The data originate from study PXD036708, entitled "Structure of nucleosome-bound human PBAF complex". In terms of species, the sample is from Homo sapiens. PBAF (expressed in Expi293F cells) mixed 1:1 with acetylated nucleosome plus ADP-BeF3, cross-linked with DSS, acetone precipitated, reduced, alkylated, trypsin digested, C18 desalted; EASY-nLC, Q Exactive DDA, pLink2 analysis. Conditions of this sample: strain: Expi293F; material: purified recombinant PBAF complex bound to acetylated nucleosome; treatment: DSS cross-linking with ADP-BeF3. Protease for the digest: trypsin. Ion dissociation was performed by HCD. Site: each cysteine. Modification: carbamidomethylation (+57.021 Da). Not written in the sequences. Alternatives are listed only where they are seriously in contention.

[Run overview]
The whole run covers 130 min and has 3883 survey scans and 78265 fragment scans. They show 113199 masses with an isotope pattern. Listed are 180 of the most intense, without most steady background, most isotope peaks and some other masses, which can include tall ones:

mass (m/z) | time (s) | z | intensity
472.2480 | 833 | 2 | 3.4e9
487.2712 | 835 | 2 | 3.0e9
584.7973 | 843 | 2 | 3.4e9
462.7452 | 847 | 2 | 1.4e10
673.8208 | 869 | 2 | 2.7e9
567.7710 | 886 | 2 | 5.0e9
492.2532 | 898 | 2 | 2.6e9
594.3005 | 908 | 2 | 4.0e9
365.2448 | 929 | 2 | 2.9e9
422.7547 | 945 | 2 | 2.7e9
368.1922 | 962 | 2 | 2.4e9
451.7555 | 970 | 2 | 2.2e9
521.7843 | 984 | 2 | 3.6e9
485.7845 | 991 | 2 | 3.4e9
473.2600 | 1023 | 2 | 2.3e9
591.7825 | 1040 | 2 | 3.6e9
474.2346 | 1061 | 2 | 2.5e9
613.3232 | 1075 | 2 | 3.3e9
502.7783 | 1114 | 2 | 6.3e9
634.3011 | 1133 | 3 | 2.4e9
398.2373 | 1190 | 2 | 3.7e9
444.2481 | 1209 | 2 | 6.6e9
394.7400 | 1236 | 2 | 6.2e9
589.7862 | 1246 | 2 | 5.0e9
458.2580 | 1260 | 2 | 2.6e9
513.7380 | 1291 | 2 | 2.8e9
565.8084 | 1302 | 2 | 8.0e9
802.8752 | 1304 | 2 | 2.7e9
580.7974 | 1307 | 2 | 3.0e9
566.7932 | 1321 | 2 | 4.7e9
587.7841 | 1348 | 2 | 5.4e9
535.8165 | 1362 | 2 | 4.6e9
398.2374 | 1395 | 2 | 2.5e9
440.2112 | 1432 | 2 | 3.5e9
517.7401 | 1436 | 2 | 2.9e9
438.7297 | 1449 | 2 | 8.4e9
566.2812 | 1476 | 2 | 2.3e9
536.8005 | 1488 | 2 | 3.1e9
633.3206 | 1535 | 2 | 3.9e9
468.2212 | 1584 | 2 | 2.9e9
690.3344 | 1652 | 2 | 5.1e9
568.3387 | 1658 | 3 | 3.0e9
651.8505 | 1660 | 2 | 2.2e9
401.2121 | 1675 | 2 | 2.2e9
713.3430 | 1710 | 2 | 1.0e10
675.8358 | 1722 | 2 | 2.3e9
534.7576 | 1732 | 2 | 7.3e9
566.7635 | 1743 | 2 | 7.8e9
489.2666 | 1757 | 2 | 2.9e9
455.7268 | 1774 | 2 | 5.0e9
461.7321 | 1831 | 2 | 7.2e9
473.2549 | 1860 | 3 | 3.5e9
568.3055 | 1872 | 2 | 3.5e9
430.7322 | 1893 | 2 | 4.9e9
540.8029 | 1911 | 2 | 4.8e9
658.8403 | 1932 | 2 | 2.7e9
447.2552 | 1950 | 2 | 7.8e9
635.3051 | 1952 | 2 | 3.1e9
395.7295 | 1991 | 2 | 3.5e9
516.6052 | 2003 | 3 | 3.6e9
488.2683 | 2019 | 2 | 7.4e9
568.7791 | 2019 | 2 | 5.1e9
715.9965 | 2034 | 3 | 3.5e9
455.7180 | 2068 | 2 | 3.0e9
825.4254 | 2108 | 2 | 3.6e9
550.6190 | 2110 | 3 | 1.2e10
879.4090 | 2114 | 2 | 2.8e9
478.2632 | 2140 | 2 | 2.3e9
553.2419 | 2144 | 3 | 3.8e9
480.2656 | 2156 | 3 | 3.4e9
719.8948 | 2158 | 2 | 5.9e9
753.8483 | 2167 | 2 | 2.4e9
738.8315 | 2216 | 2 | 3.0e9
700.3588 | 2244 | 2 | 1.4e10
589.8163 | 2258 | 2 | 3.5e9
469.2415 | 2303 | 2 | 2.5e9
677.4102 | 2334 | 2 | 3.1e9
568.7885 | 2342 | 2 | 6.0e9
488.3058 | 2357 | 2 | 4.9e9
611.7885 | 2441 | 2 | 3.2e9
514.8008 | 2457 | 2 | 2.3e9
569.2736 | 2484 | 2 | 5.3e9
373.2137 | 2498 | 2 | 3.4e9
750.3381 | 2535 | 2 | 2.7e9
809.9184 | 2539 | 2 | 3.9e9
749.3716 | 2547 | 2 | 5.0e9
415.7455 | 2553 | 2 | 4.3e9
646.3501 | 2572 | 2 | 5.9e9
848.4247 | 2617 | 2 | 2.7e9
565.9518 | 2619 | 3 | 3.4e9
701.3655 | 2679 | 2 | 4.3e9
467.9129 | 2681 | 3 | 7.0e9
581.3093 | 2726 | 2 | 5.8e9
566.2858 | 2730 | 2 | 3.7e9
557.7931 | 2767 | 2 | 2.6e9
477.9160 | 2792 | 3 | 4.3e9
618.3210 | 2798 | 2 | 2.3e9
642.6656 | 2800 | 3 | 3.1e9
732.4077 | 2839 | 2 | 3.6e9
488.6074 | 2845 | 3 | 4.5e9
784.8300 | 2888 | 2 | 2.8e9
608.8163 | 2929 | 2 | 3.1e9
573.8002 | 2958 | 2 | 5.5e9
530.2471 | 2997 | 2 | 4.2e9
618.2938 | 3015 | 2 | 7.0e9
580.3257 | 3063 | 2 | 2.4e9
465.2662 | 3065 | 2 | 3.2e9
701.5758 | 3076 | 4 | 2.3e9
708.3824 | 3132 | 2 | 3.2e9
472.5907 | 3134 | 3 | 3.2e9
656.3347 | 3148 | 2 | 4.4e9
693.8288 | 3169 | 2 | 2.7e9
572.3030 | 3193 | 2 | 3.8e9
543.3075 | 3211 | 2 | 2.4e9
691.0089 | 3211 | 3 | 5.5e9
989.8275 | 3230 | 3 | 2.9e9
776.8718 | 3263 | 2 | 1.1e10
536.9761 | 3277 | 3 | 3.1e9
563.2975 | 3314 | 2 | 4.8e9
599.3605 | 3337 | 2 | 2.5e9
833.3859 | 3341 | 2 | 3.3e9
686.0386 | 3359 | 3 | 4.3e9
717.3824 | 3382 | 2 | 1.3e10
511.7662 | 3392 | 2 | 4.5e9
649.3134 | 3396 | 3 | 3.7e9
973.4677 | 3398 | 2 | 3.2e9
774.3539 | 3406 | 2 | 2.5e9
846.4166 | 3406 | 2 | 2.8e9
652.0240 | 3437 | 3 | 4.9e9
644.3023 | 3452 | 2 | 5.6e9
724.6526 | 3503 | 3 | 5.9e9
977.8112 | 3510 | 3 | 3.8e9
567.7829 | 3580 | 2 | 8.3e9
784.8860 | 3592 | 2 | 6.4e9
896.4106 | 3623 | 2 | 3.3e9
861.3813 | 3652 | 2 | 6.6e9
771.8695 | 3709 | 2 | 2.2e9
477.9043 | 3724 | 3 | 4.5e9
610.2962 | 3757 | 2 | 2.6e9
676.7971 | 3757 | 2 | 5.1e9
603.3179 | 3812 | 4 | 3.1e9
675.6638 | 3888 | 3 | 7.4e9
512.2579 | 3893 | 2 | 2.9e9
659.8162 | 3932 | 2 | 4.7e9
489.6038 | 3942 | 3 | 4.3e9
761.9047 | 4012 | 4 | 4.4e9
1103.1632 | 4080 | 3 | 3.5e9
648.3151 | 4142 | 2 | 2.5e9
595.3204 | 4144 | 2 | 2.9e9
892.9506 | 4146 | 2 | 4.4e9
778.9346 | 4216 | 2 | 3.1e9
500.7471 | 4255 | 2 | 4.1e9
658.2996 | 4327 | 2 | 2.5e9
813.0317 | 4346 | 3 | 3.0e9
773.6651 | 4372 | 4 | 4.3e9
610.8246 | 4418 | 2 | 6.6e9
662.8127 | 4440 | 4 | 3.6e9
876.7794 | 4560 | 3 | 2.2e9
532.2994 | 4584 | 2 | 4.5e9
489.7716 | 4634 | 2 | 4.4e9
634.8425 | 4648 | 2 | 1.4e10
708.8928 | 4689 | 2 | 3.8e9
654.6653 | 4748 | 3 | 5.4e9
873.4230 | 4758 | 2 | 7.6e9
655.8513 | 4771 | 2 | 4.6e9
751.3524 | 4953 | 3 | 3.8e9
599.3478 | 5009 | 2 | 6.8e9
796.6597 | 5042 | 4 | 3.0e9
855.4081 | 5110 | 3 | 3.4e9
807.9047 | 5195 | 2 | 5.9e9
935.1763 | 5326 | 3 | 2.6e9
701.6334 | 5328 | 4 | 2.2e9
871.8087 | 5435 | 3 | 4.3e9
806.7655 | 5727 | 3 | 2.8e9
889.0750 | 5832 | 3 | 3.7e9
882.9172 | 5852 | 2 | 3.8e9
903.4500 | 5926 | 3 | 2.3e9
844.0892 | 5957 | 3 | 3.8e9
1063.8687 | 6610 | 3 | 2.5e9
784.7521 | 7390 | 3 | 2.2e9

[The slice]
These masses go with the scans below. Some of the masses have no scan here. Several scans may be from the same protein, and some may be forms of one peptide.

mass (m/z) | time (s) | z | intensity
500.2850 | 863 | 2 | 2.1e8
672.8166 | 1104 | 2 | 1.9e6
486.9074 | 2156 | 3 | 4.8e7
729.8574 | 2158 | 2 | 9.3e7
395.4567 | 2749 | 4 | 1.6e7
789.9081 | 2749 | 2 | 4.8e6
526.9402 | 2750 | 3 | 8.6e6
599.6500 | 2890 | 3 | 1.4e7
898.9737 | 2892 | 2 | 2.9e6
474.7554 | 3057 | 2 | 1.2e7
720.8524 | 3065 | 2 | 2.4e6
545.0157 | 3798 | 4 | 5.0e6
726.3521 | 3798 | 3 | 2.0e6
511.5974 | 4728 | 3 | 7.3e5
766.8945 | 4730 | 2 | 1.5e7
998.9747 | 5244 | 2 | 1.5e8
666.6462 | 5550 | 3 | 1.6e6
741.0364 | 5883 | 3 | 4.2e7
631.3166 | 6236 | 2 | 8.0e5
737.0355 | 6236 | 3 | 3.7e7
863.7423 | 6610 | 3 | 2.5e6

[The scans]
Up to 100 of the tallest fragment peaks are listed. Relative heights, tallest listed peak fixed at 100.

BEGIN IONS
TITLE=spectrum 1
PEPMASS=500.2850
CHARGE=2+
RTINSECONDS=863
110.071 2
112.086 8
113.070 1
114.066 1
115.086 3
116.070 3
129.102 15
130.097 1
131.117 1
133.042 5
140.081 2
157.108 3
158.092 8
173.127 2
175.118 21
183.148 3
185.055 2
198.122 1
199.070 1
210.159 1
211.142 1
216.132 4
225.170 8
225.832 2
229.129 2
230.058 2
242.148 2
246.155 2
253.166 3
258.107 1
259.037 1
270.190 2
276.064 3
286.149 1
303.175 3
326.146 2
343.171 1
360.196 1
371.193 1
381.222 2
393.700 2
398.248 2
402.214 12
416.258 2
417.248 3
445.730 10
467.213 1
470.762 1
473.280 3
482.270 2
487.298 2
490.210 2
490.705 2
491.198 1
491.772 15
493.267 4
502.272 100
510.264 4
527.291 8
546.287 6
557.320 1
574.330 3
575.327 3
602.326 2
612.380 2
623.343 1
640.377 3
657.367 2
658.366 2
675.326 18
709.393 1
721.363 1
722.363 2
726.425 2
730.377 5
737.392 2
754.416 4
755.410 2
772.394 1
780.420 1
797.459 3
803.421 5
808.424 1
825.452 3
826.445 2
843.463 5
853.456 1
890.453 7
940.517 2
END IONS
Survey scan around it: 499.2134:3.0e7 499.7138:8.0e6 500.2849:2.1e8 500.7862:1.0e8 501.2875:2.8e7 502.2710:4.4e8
Proposed peptides:
- RLQELNAR [0.99]
Peak identities:
112.086  imm(R-NH3)
157.108  y1-H2O
158.092  y1-NH3
175.118  y1
229.129  y2-NH3
246.155  y2
253.166  b2-NH3
270.190  b2
343.171  y3-NH3
360.196  y3
371.193  LQE internal
381.222  b3-NH3
398.248  b3
473.280  y4
491.772  p-NH3++
510.264  b4-NH3
527.291  b4
602.326  y5
612.380  a5
623.343  b5-NH3
640.377  b5
726.425  a6
730.377  y6
737.392  b6-NH3
754.416  b6
797.459  a7
808.424  b7-NH3
825.452  b7
826.445  y7-NH3
843.463  y7
Another precursor seems to contribute: CDM(ox)SALQR, 2+, precursor 498.71. Ions: b2 276.064, y2 303.175, y3 416.258, y4 487.298, y5 574.330, y6 721.363

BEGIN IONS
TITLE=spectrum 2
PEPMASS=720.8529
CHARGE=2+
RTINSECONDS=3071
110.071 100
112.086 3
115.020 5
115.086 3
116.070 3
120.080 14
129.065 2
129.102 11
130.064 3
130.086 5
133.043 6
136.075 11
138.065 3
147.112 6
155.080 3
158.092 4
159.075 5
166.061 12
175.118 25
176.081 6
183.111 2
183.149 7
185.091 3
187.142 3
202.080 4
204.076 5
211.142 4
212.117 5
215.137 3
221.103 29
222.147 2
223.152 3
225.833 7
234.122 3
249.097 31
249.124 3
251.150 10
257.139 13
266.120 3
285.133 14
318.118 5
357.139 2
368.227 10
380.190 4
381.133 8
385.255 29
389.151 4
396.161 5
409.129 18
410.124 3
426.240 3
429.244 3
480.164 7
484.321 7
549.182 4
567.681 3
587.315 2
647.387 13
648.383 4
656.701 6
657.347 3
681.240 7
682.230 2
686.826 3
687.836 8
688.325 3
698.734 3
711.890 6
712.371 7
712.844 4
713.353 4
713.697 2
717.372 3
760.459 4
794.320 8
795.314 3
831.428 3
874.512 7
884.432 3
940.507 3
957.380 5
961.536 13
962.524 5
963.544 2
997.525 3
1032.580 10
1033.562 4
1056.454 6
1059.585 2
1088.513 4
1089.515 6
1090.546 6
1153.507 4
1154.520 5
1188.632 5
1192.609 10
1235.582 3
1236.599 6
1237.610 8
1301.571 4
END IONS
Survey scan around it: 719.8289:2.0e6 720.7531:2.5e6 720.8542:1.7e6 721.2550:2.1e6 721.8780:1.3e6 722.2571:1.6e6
Proposed peptides:
- (pyro)-EHCASNIYVPIR [0.70]
Peak identities:
110.071  imm(H)
112.086  imm(R-NH3)
133.043  imm(C(cam))
136.075  imm(Y)
158.092  y1-NH3
159.075  AS internal
175.118  y1
183.149  PI-CO internal
202.080  SN internal
211.142  PI internal
221.103  a2
249.097  b2
368.227  y3-NH3
381.133  a3
385.255  y3
389.151  b7-NH3++
409.129  b3
429.244  y7-NH3++
480.164  b4
484.321  y4
549.182  b5-H2O
647.387  y5
681.240  b6
794.320  b7
874.512  y7
957.380  b8
961.536  y8
1032.580  y9
1056.454  b9
1153.507  b10
1154.520  b10 iso1
1192.609  y10

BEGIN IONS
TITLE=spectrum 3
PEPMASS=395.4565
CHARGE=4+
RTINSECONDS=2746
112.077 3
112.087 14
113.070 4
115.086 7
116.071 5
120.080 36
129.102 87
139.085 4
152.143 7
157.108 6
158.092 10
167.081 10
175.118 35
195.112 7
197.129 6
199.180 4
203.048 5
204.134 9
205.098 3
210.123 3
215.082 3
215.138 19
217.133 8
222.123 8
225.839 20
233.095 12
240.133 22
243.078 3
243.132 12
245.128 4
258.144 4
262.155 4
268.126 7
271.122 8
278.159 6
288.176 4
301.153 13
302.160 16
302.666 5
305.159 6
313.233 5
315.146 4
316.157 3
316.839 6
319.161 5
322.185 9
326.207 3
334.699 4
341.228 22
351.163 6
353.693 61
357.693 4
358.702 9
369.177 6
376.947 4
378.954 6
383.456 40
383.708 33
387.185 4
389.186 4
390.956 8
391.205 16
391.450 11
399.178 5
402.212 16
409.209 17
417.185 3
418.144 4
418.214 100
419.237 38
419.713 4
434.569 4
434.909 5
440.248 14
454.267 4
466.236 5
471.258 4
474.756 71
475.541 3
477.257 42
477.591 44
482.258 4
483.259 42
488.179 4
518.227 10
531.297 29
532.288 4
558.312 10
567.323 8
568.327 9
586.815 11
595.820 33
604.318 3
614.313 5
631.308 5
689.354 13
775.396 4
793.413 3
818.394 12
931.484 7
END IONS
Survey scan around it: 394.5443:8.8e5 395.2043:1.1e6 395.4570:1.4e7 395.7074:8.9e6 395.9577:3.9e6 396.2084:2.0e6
Proposed peptides:
- MEKELLEMRPFR [0.99]
Peak identities:
112.087  imm(R-NH3)
120.080  imm(F)
157.108  y1-H2O
158.092  y1-NH3
175.118  y1
210.123  y3++
215.138  EL-CO internal
217.133  PF-CO internal
233.095  a2
240.133  EK-H2O internal
243.078  b2-H2O
243.132  EL internal
245.128  PF internal
258.144  EK internal
288.176  y4++
305.159  y2-NH3
316.157  b5++
316.839  y7+++
322.185  y2
353.693  y5++
369.177  EKE-H2O internal
387.185  EKE internal
389.186  b3
390.956  p-H2O++++
391.205  p-NH3++++
402.212  y3-NH3
409.209  y6-H2O++
418.214  y6++
419.237  y3
440.248  y10+++
466.236  y7-NH3++
474.756  y7++
483.259  y11+++
518.227  b4
531.297  y8++
558.312  y4-NH3
586.815  y9-H2O++
595.820  y9++
631.308  b5
689.354  y5-NH3
818.394  y6-NH3
931.484  y7-NH3

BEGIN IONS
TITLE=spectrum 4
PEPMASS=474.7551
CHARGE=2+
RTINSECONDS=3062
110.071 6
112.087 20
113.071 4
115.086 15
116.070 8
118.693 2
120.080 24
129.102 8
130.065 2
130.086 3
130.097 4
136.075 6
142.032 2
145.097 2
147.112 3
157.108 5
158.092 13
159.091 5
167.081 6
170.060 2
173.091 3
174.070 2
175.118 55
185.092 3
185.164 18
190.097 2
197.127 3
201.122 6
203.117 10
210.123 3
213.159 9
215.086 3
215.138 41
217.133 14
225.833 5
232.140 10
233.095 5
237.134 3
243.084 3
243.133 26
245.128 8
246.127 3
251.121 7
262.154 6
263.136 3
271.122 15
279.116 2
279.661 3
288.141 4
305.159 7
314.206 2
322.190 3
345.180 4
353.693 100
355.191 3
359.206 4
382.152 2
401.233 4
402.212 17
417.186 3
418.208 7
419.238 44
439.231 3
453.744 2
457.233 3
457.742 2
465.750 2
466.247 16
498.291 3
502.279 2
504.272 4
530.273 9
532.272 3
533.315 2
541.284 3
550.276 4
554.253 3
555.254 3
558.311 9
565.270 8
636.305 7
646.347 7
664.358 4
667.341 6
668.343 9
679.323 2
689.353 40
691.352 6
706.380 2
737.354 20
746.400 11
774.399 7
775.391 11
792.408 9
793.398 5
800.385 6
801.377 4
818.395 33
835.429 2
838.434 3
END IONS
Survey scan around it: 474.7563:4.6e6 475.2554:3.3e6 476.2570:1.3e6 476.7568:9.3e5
Compared with scan 3, this peptide measures about 630.30 Da lighter. Recurring here: scan 3's y1, y2, y3 and y5++.
Proposed peptides:
- LEMRPFR [0.95]
Peak identities:
112.087  imm(R-NH3)
120.080  imm(F)
157.108  y1-H2O
158.092  y1-NH3
175.118  y1
215.138  a2
217.133  PF-CO internal
243.133  b2
245.128  PF internal
279.661  y4-NH3++
305.159  y2-NH3
322.190  y2
345.180  y5-NH3++
353.693  y5++
402.212  y3-NH3
419.238  y3
465.750  p-H2O++
466.247  p-NH3++
502.279  a4
530.273  b4
558.311  y4-NH3
689.353  y5-NH3
706.380  y5
746.400  a6
774.399  b6
818.395  y6-NH3
835.429  y6

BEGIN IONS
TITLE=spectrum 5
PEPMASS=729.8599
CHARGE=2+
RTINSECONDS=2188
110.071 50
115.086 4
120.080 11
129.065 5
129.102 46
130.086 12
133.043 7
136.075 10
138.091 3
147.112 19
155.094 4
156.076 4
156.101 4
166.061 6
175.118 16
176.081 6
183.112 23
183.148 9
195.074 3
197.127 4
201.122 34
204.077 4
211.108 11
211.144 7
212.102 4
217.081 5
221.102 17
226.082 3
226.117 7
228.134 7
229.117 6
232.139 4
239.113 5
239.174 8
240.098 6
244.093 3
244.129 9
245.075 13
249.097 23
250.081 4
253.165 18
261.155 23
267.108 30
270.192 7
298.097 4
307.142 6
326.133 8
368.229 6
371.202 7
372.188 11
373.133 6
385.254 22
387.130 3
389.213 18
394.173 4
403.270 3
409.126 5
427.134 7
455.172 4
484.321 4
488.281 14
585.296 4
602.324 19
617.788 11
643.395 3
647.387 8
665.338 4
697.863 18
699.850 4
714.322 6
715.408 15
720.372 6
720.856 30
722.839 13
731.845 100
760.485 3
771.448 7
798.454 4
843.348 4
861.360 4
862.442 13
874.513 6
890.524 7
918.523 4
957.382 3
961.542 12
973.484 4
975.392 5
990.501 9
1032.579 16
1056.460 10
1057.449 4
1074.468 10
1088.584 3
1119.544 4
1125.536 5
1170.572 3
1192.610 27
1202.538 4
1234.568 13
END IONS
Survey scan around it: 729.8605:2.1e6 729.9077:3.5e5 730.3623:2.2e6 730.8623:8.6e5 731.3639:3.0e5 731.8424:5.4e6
Proposed peptides:
- EHCASNIYVPIR [0.99]
Peak identities:
110.071  imm(H)
133.043  imm(C(cam))
136.075  imm(Y)
175.118  y1
239.113  a2
249.097  b2-H2O
267.108  b2
270.192  y2-H2O
368.229  y3-NH3
385.254  y3
409.126  b3-H2O
427.134  b3
484.321  y4
647.387  y5
665.338  y11++
720.856  p-H2O++
874.513  y7
957.382  b8-H2O
961.542  y8
975.392  b8
1032.579  y9
1056.460  b9-H2O
1074.468  b9
1192.610  y10

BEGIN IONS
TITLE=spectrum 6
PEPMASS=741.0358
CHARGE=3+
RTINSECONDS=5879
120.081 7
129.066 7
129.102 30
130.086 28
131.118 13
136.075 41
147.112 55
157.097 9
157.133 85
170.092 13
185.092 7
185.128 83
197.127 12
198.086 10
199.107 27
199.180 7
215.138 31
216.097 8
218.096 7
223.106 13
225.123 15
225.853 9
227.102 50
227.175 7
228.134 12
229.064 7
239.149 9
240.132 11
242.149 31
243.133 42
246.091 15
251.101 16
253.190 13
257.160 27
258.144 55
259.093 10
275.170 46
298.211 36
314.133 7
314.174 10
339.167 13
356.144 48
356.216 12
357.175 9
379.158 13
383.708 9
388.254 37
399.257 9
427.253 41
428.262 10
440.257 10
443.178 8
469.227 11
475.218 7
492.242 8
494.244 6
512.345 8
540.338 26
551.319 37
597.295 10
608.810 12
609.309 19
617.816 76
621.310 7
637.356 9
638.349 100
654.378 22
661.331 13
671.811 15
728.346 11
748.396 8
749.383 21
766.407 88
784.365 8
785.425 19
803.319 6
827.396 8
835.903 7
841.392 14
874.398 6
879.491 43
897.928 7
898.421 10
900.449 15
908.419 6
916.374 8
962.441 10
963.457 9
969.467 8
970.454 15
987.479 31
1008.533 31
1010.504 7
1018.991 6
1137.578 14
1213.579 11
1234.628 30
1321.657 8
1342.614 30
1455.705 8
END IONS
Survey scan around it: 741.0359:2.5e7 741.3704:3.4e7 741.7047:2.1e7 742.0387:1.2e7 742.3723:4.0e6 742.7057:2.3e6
Proposed peptides:
- ALIELNMDSPEELQSYIQK [0.99]
Peak identities:
129.102  y1-H2O
130.086  y1-NH3
136.075  imm(Y)
147.112  y1
157.097  SP-CO internal
157.133  a2
185.092  SP internal
185.128  b2
198.086  QS-H2O internal
199.107  PE-CO internal
199.180  LI-CO internal
215.138  IE-CO internal
216.097  QS internal
218.096  NM-CO internal
223.106  SY-CO internal
225.123  IE-H2O internal
227.102  PE internal
227.175  LI internal
228.134  LN internal
242.149  LQ internal
243.133  IE internal
246.091  NM internal
251.101  SY internal
257.160  y2-H2O
258.144  y2-NH3
259.093  EE internal
275.170  y2
298.211  b3
314.133  SPE internal
339.167  ELN-H2O internal
356.144  PEE internal
356.216  LIE internal
357.175  ELN internal
379.158  QSY internal
383.708  y6++
388.254  y3
399.257  a4
427.253  b4
443.178  SPEE internal
469.227  PEEL internal
492.242  LQSY internal
512.345  a5
540.338  b5
551.319  y4
608.810  y10-H2O++
609.309  y10-NH3++
617.816  y10++
637.356  b6-NH3
638.349  y5
654.378  b6
661.331  y11++
748.396  y6-H2O
749.383  y6-NH3
766.407  y6
784.365  y13++
785.425  b7
841.392  y14++
879.491  y7
897.928  y15++
898.421  y15++ iso1
900.449  b8
962.441  y16++
969.467  b9-H2O
970.454  b9-NH3
987.479  b9
1008.533  y8
1018.991  y17++
1137.578  y9
1213.579  b11
1234.628  y10
1321.657  y11
1342.614  b12
1455.705  b13

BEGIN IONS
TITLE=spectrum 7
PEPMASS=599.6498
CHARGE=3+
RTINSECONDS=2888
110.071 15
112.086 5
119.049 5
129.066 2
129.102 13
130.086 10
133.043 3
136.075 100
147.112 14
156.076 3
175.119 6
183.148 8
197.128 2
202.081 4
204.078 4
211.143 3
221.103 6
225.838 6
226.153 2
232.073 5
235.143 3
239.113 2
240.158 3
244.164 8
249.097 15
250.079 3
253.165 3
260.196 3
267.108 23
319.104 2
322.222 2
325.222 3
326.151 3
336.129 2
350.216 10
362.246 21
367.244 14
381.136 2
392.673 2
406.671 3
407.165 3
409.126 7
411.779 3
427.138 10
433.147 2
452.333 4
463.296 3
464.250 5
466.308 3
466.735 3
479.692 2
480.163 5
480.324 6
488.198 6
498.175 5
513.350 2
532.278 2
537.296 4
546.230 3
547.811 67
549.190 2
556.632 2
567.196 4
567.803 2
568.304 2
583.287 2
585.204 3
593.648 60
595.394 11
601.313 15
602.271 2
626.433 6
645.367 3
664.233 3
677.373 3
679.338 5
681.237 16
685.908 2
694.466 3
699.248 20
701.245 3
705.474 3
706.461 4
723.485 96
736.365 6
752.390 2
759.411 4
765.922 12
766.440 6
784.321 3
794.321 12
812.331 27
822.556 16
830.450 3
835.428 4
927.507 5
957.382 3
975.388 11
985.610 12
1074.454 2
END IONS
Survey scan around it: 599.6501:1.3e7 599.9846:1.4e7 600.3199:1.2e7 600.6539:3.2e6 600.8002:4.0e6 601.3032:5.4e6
Against scan 5, the neutral mass is about 338.22 Da heavier. The peaks in common include that scan's b2, b3, b8 and b9. Shifted by that mass: that scan's y1 to 513.350 (y4 here), y3 to 723.485 (y6 here), y4 to 822.556 (y7 here), y5 to 985.610 (y8 here).
Proposed peptides:
- EHCASNIYVPIRLPK [0.99]
Peak identities:
110.071  imm(H)
112.086  imm(R-NH3)
129.102  y1-H2O
130.086  y1-NH3
133.043  imm(C(cam))
136.075  imm(Y)
147.112  y1
183.148  PI-CO internal
197.128  VP internal
202.081  SN internal
204.078  CA-CO internal
211.143  PI internal
226.153  y2-H2O
232.073  CA internal
239.113  a2
244.164  y2
249.097  b2-H2O
267.108  b2
319.104  CAS internal
362.246  y6++
367.244  PIR internal
406.671  b7++
409.126  b3-H2O
411.779  y7++
427.138  b3
433.147  CASN internal
466.308  VPIR internal
479.692  b8-NH3++
480.163  b4-H2O
480.324  PIRL internal
488.198  b8++
498.175  b4
513.350  y4
567.196  b5-H2O
585.204  b5
593.648  p-H2O+++
626.433  y5
681.237  b6-H2O
685.908  y12++
699.248  b6
706.461  y6-NH3
723.485  y6
765.922  y13++
794.321  b7-H2O
812.331  b7
822.556  y7
957.382  b8-H2O
975.388  b8
985.610  y8
1074.454  b9

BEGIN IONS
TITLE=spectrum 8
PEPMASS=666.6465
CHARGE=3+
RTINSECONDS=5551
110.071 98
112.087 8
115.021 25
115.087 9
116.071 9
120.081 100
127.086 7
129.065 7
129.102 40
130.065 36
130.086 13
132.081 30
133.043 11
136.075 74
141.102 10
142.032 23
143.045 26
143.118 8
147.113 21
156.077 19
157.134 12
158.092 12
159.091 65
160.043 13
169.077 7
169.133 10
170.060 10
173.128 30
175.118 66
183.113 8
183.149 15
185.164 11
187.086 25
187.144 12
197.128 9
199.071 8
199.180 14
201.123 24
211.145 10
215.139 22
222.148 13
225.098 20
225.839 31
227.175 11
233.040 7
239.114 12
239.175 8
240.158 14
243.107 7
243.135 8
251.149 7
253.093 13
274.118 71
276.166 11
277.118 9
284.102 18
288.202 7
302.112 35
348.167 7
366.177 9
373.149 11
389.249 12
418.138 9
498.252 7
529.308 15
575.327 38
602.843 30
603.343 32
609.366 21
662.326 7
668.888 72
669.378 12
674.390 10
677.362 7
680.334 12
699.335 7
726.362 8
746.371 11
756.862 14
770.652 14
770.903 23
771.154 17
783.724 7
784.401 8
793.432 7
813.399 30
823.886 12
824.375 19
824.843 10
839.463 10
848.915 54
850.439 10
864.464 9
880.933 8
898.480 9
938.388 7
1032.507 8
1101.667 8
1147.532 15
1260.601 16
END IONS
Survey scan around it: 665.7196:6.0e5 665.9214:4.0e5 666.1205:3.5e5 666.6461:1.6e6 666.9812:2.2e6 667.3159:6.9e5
Proposed peptides:
- DWALN(deam)HLDDNEVWITR [0.98]
Peak identities:
110.071  imm(H)
112.087  imm(R-NH3)
158.092  y1-NH3
159.091  imm(W)
175.118  y1
274.118  a2
276.166  y2
284.102  b2-H2O
302.112  b2
366.177  LN(deam)H internal
373.149  b3
389.249  y3
575.327  y4
674.390  y5
699.335  y11++
756.862  y12++
813.399  y13++
848.915  y14++
1032.507  y8
1147.532  y9

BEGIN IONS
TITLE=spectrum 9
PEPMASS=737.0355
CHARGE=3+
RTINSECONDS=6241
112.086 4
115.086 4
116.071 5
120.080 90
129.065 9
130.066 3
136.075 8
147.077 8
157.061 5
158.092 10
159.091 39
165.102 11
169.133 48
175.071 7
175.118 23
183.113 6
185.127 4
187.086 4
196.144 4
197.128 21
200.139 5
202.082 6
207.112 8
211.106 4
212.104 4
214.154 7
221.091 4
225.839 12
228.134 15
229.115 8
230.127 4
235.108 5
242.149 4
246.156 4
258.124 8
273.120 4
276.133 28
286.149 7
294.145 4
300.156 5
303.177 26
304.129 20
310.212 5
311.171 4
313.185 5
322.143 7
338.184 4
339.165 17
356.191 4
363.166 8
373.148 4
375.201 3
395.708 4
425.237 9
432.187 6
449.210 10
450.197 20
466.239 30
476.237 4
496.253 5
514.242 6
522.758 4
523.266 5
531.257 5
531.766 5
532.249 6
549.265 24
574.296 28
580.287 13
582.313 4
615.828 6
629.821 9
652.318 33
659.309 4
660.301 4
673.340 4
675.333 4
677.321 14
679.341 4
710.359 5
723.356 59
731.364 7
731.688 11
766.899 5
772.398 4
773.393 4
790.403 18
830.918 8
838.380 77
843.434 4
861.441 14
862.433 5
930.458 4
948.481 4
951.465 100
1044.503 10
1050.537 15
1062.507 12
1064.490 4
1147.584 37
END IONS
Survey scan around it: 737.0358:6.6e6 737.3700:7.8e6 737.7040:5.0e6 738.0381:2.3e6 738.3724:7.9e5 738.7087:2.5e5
Proposed peptides:
- SSFQVQLASNPVLDAWYGAR [0.99]
Peak identities:
112.086  imm(R-NH3)
120.080  imm(F)
129.065  GA internal
136.075  imm(Y)
147.077  a2
157.061  b2-H2O
158.092  y1-NH3
159.091  imm(W)
169.133  PV-CO internal
175.071  b2
175.118  y1
185.127  LA internal
197.128  PV internal
200.139  QV-CO internal
202.082  SN internal
207.112  SF-CO internal
212.104  NP internal
214.154  QL-CO internal
221.091  YG internal
228.134  QV internal
230.127  AW-CO internal
235.108  SF internal
242.149  QL internal
246.156  y2
258.124  AW internal
273.120  ASN internal
276.133  FQ internal
286.149  y3-NH3
294.145  a3
300.156  LDA internal
303.177  y3
304.129  b3-H2O
310.212  PVL internal
311.171  NPV internal
313.185  QLA internal
322.143  b3
356.191  QVQ internal
363.166  SFQ internal
373.148  DAW internal
375.201  FQV internal
425.237  PVLD internal
432.187  b4-H2O
449.210  y4-NH3
450.197  b4
466.239  y4
476.237  y8++
531.257  b5-H2O
549.265  b5
574.296  y10++
652.318  y5
659.309  b6-H2O
660.301  b6-NH3
677.321  b6
710.359  y13++
723.356  y6
731.364  p-NH3+++
766.899  y14++
772.398  b7-H2O
790.403  b7
830.918  y15++
838.380  y7
843.434  b8-H2O
861.441  b8
930.458  b9-H2O
948.481  b9
951.465  y8
1044.503  b10-H2O
1050.537  y9
1062.507  b10
1147.584  y10

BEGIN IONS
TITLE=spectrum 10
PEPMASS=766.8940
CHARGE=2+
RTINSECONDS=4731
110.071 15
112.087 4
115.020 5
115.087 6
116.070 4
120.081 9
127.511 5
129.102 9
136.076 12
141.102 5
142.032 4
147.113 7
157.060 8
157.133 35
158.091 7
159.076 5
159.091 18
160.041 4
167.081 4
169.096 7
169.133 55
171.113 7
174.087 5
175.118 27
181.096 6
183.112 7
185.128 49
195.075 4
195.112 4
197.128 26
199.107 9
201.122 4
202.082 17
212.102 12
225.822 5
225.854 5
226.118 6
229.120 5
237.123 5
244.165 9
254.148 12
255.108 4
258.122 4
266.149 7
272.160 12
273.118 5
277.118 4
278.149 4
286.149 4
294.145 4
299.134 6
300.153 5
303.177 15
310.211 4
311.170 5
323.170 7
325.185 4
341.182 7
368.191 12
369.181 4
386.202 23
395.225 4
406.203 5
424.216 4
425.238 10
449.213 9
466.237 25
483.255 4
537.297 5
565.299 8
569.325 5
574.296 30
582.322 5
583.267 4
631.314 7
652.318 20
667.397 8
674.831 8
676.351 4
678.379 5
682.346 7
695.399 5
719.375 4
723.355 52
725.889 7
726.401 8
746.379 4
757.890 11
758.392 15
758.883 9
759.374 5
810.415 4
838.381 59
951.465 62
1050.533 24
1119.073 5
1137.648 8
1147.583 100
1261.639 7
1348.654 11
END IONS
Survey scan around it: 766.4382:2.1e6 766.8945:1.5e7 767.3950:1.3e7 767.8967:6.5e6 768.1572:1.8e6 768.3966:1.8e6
Compared with scan 9, this peptide measures about 676.31 Da lighter. Recurring here: that scan's y4, y5, y6, y7, y8, y9, y10 and y10++. Moved by the same mass: scan 9's b8 to 185.128 (b2 here), b10 to 386.202 (b4 here).
Proposed peptides:
- LASNPVLDAWYGAR [0.99]
Peak identities:
112.087  imm(R-NH3)
136.076  imm(Y)
157.133  a2
158.091  y1-NH3
159.076  AS internal
159.091  imm(W)
169.133  PV-CO internal
174.087  SN-CO internal
175.118  y1
185.128  b2
197.128  PV internal
202.082  SN internal
212.102  NP internal
244.165  a3
254.148  b3-H2O
255.108  ASN-H2O internal
258.122  AW internal
272.160  b3
273.118  ASN internal
286.149  y3-NH3
299.134  SNP internal
300.153  LDA internal
303.177  y3
310.211  PVL internal
311.170  NPV internal
368.191  b4-H2O
386.202  b4
425.238  PVLD internal
449.213  y4-NH3
466.237  y4
483.255  b5
565.299  b6-NH3
574.296  y10++
582.322  b6
631.314  y11++
652.318  y5
674.831  y12++
678.379  b7-NH3
695.399  b7
723.355  y6
757.890  p-H2O++
758.392  p-H2O++ iso1
838.381  y7
951.465  y8
1050.533  y9
1147.583  y10
1348.654  y12

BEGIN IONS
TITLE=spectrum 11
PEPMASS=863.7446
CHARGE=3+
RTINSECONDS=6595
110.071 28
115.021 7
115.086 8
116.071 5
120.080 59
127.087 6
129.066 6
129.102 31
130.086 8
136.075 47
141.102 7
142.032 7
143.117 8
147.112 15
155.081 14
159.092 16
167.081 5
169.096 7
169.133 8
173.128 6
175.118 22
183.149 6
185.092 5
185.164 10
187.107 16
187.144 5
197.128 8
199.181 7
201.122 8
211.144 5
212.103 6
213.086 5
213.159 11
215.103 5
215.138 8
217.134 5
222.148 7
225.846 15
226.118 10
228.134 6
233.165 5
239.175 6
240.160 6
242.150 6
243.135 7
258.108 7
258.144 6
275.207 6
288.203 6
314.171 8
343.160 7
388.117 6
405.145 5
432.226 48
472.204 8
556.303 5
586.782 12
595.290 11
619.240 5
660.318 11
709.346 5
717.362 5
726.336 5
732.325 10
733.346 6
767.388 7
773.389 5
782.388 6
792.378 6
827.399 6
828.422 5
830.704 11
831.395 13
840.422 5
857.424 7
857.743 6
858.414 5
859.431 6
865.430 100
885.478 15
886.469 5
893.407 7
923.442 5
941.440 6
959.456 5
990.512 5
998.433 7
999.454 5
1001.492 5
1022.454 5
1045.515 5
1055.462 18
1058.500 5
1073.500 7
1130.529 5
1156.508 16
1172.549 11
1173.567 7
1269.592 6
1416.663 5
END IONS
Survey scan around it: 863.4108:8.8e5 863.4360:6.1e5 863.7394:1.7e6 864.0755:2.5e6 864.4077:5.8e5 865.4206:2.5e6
Proposed peptides:
- DIQEMLVQN(deam)VFLTGGNTMYPGMK as its M+2 isotope [0.55]
- DIQEMLVQ(deam)NVFLTGGNTMYPGMK as its M+2 isotope [0.20]
- DIQ(deam)EMLVQNVFLTGGNTMYPGMK as its M+2 isotope [0.10]
Peak identities for the first candidate:
120.080  imm(F)
129.102  y1-H2O
130.086  y1-NH3
136.075  imm(Y)
147.112  y1
201.122  a2
343.160  VQN(deam) internal
432.226  y4
595.290  y5
726.336  y6
998.433  y9
1055.462  y10
1156.508  y11
1269.592  y12
1416.663  y13

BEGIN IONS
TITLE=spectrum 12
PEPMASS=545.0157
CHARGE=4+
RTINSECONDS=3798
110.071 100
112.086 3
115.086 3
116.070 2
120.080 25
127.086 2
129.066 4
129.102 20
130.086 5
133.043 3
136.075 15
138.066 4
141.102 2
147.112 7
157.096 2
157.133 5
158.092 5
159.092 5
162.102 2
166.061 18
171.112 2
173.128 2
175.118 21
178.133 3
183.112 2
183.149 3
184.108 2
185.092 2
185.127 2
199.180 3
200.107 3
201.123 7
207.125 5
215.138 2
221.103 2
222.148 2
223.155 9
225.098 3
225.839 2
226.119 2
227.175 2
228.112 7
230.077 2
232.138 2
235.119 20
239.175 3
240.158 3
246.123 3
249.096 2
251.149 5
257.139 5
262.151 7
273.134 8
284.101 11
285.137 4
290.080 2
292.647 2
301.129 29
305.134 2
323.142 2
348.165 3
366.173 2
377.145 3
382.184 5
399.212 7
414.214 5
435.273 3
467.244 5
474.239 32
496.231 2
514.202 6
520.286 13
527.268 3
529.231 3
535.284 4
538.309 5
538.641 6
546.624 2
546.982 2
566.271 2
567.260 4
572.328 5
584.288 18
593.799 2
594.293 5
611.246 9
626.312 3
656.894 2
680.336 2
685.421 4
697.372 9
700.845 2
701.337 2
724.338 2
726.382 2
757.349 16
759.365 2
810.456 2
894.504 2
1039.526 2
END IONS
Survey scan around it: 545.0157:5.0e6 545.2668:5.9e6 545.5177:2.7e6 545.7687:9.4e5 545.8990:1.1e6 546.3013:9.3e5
Proposed peptides:
- YHIDLDPHFNDILGQHSR [0.99]
Peak identities:
110.071  imm(H)
112.086  imm(R-NH3)
120.080  imm(F)
136.075  imm(Y)
158.092  y1-NH3
171.112  LG internal
175.118  y1
199.180  IL-CO internal
200.107  y3++
207.125  PH-CO internal
223.155  HI-CO internal
225.098  HS internal
227.175  IL internal
230.077  ND internal
235.119  PH internal
251.149  HI internal
262.151  y2
273.134  a2
292.647  y5++
301.129  b2
323.142  GQH internal
366.173  HID internal
377.145  FND internal
382.184  y3-NH3
399.212  y3
414.214  b3
474.239  y12+++
496.231  b8++
514.202  HFND internal
527.268  y4
567.260  y5-NH3
584.288  y5
593.799  y10++
626.312  y16+++
697.372  y6
724.338  PHFNDI internal
757.349  b6
759.365  y13-H2O++
810.456  y7
1039.526  y9

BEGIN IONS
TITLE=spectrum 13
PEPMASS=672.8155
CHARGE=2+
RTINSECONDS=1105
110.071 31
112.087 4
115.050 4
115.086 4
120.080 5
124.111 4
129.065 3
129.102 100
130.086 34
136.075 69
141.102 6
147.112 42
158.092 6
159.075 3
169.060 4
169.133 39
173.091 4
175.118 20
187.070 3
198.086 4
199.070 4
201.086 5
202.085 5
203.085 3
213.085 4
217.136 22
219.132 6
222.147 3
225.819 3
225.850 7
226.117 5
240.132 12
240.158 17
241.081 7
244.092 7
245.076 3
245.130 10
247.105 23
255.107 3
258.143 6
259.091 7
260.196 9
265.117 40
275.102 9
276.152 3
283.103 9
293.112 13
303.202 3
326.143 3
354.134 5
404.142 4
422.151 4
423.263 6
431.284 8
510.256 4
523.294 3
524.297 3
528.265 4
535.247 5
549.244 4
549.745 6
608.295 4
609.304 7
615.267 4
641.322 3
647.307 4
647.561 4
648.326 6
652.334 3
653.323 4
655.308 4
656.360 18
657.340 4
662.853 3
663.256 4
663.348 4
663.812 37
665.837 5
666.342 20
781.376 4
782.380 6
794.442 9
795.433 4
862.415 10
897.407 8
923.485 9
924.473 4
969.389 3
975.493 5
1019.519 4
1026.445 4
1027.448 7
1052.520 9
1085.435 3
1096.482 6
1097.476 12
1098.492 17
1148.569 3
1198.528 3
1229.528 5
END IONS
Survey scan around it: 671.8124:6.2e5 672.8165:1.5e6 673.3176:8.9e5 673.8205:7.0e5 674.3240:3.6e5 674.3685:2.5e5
Proposed peptides:
- EYEEKGGEYLK [0.99]
Peak identities:
129.102  y1-H2O
130.086  y1-NH3
136.075  imm(Y)
147.112  y1
244.092  GGE internal
260.196  y2
265.117  a2
275.102  b2-H2O
293.112  b2
404.142  b3-H2O
422.151  b3
423.263  y3
608.295  y10++
648.326  y6-H2O
663.812  p-H2O++
666.342  y6
794.442  y7
923.485  y8
1052.520  y9
1085.435  b9
1198.528  b10

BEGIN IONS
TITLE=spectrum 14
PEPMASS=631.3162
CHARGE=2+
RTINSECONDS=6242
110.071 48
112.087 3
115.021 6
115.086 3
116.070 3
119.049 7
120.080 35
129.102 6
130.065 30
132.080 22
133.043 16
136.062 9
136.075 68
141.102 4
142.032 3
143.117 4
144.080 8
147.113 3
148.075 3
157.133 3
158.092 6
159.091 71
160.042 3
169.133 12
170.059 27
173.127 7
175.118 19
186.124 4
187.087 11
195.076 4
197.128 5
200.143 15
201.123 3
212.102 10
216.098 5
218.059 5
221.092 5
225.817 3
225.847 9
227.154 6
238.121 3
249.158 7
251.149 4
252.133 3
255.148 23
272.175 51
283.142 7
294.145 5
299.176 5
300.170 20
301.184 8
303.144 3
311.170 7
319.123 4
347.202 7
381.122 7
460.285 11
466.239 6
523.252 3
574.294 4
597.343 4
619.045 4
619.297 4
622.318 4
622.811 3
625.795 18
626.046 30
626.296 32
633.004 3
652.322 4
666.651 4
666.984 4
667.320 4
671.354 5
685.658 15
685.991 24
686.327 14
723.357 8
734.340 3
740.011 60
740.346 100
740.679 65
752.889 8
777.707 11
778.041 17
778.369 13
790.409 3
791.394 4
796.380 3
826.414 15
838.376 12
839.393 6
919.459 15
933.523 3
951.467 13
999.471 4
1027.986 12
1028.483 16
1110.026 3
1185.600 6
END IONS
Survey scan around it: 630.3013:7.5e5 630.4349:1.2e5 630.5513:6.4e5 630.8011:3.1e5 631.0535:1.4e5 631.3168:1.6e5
Compared with scan 10, this peptide measures about 271.16 Da lighter. Recurring here: that scan's y1, y4, y5, y6, y7, y8 and y10++. Shifted by that mass: that scan's b5 to 212.102 (b2 here), b6 to 311.170 (b3 here).
Proposed peptides:
- NPVLDAWYGAR [0.95]
Peak identities:
112.087  imm(R-NH3)
136.075  imm(Y)
158.092  y1-NH3
159.091  imm(W)
175.118  y1
195.076  b2-NH3
212.102  b2
294.145  b3-NH3
311.170  b3
466.239  y4
574.294  y10++
622.318  p-H2O++
622.811  p-NH3++
652.322  y5
723.357  y6
838.376  y7
951.467  y8

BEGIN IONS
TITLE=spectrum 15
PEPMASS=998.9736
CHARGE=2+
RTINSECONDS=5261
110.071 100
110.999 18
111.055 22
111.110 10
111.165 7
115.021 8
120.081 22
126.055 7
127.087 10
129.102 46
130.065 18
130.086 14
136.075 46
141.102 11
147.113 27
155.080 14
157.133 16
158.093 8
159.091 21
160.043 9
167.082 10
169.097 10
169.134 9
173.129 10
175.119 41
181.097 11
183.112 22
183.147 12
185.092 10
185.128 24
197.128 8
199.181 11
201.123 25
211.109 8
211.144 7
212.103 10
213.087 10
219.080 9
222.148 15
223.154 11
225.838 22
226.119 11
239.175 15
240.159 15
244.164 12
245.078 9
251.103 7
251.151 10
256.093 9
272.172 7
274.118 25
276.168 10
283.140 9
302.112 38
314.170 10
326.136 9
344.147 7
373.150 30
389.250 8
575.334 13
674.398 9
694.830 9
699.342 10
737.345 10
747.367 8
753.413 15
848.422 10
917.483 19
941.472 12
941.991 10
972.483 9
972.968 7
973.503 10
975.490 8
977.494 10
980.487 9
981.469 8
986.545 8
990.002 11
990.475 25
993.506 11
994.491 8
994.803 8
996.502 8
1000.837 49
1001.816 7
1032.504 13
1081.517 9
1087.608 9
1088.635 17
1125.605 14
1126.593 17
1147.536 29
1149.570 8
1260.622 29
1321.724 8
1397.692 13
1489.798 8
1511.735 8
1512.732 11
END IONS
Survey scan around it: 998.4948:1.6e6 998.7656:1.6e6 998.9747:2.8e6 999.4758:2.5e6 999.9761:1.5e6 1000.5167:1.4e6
Compared with scan 8, the neutral mass is about 0.99 Da lighter. Shared peaks include scan 8's y1, y2, y3, y4, y5, y8, y9 and y11++. Moved by the same mass, divided by the ion's charge: scan 8's y14++ to 848.422.
Proposed peptides:
- DWALNHLDDNEVWITR [0.99]
Peak identities:
110.071  imm(H)
158.093  y1-NH3
159.091  imm(W)
175.119  y1
274.118  a2
276.168  y2
302.112  b2
344.147  LDD internal
373.150  b3
389.250  y3
575.334  y4
674.398  y5
699.342  y11++
737.345  b6
747.367  y12-H2O++
848.422  y14++
917.483  y7
941.472  y15++
990.475  p-NH3++
1032.504  y8
1147.536  y9
1260.622  y10
1397.692  y11
1511.735  y12
1512.732  y12 iso1

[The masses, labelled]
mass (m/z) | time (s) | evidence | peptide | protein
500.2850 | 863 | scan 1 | RLQELNAR | ACTR5
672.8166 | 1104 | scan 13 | EYEEKGGEYLK | ACTR5
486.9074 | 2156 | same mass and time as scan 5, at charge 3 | EHCASNIYVPIR | ACTR5
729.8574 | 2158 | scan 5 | EHCASNIYVPIR | ACTR5
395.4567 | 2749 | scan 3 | MEKELLEMRPFR | ACTR5
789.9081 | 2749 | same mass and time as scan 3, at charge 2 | MEKELLEMRPFR | ACTR5
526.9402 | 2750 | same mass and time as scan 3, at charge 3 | MEKELLEMRPFR | ACTR5
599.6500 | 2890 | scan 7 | EHCASNIYVPIRLPK | ACTR5
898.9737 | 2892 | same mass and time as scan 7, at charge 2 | EHCASNIYVPIRLPK | ACTR5
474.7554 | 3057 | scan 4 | LEMRPFR | ACTR5
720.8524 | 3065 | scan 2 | (pyro)-EHCASNIYVPIR (uncertain) | ACTR5, if the peptide is right
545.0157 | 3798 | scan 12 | YHIDLDPHFNDILGQHSR | CSNK2A2
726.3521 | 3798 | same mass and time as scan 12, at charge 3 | YHIDLDPHFNDILGQHSR | CSNK2A2
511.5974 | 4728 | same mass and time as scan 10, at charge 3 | LASNPVLDAWYGAR | ACTR5
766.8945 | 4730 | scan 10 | LASNPVLDAWYGAR | ACTR5
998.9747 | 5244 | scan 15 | DWALNHLDDNEVWITR | ACTR5
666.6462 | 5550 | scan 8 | DWALN(deam)HLDDNEVWITR | ACTR5
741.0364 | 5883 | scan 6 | ALIELNMDSPEELQSYIQK | ACTR5
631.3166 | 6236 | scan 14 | NPVLDAWYGAR | ACTR5
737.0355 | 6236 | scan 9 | SSFQVQLASNPVLDAWYGAR | ACTR5
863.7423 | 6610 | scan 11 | DIQEMLVQN(deam)VFLTGGNTMYPGMK as its M+2 isotope (uncertain) | ACTR5

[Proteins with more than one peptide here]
- Scans 1, 3, 4, 5, 6, 7, 8, 9, 10, 11, 13, 14 and 15: 12 peptides of Actin-related protein 5 (ACTR5, Q9H9F9). These scans cover residues 304-311, 345-363, 482-504, 507-554 and 556-581 of its 607 residues. Scan 2 may belong here too.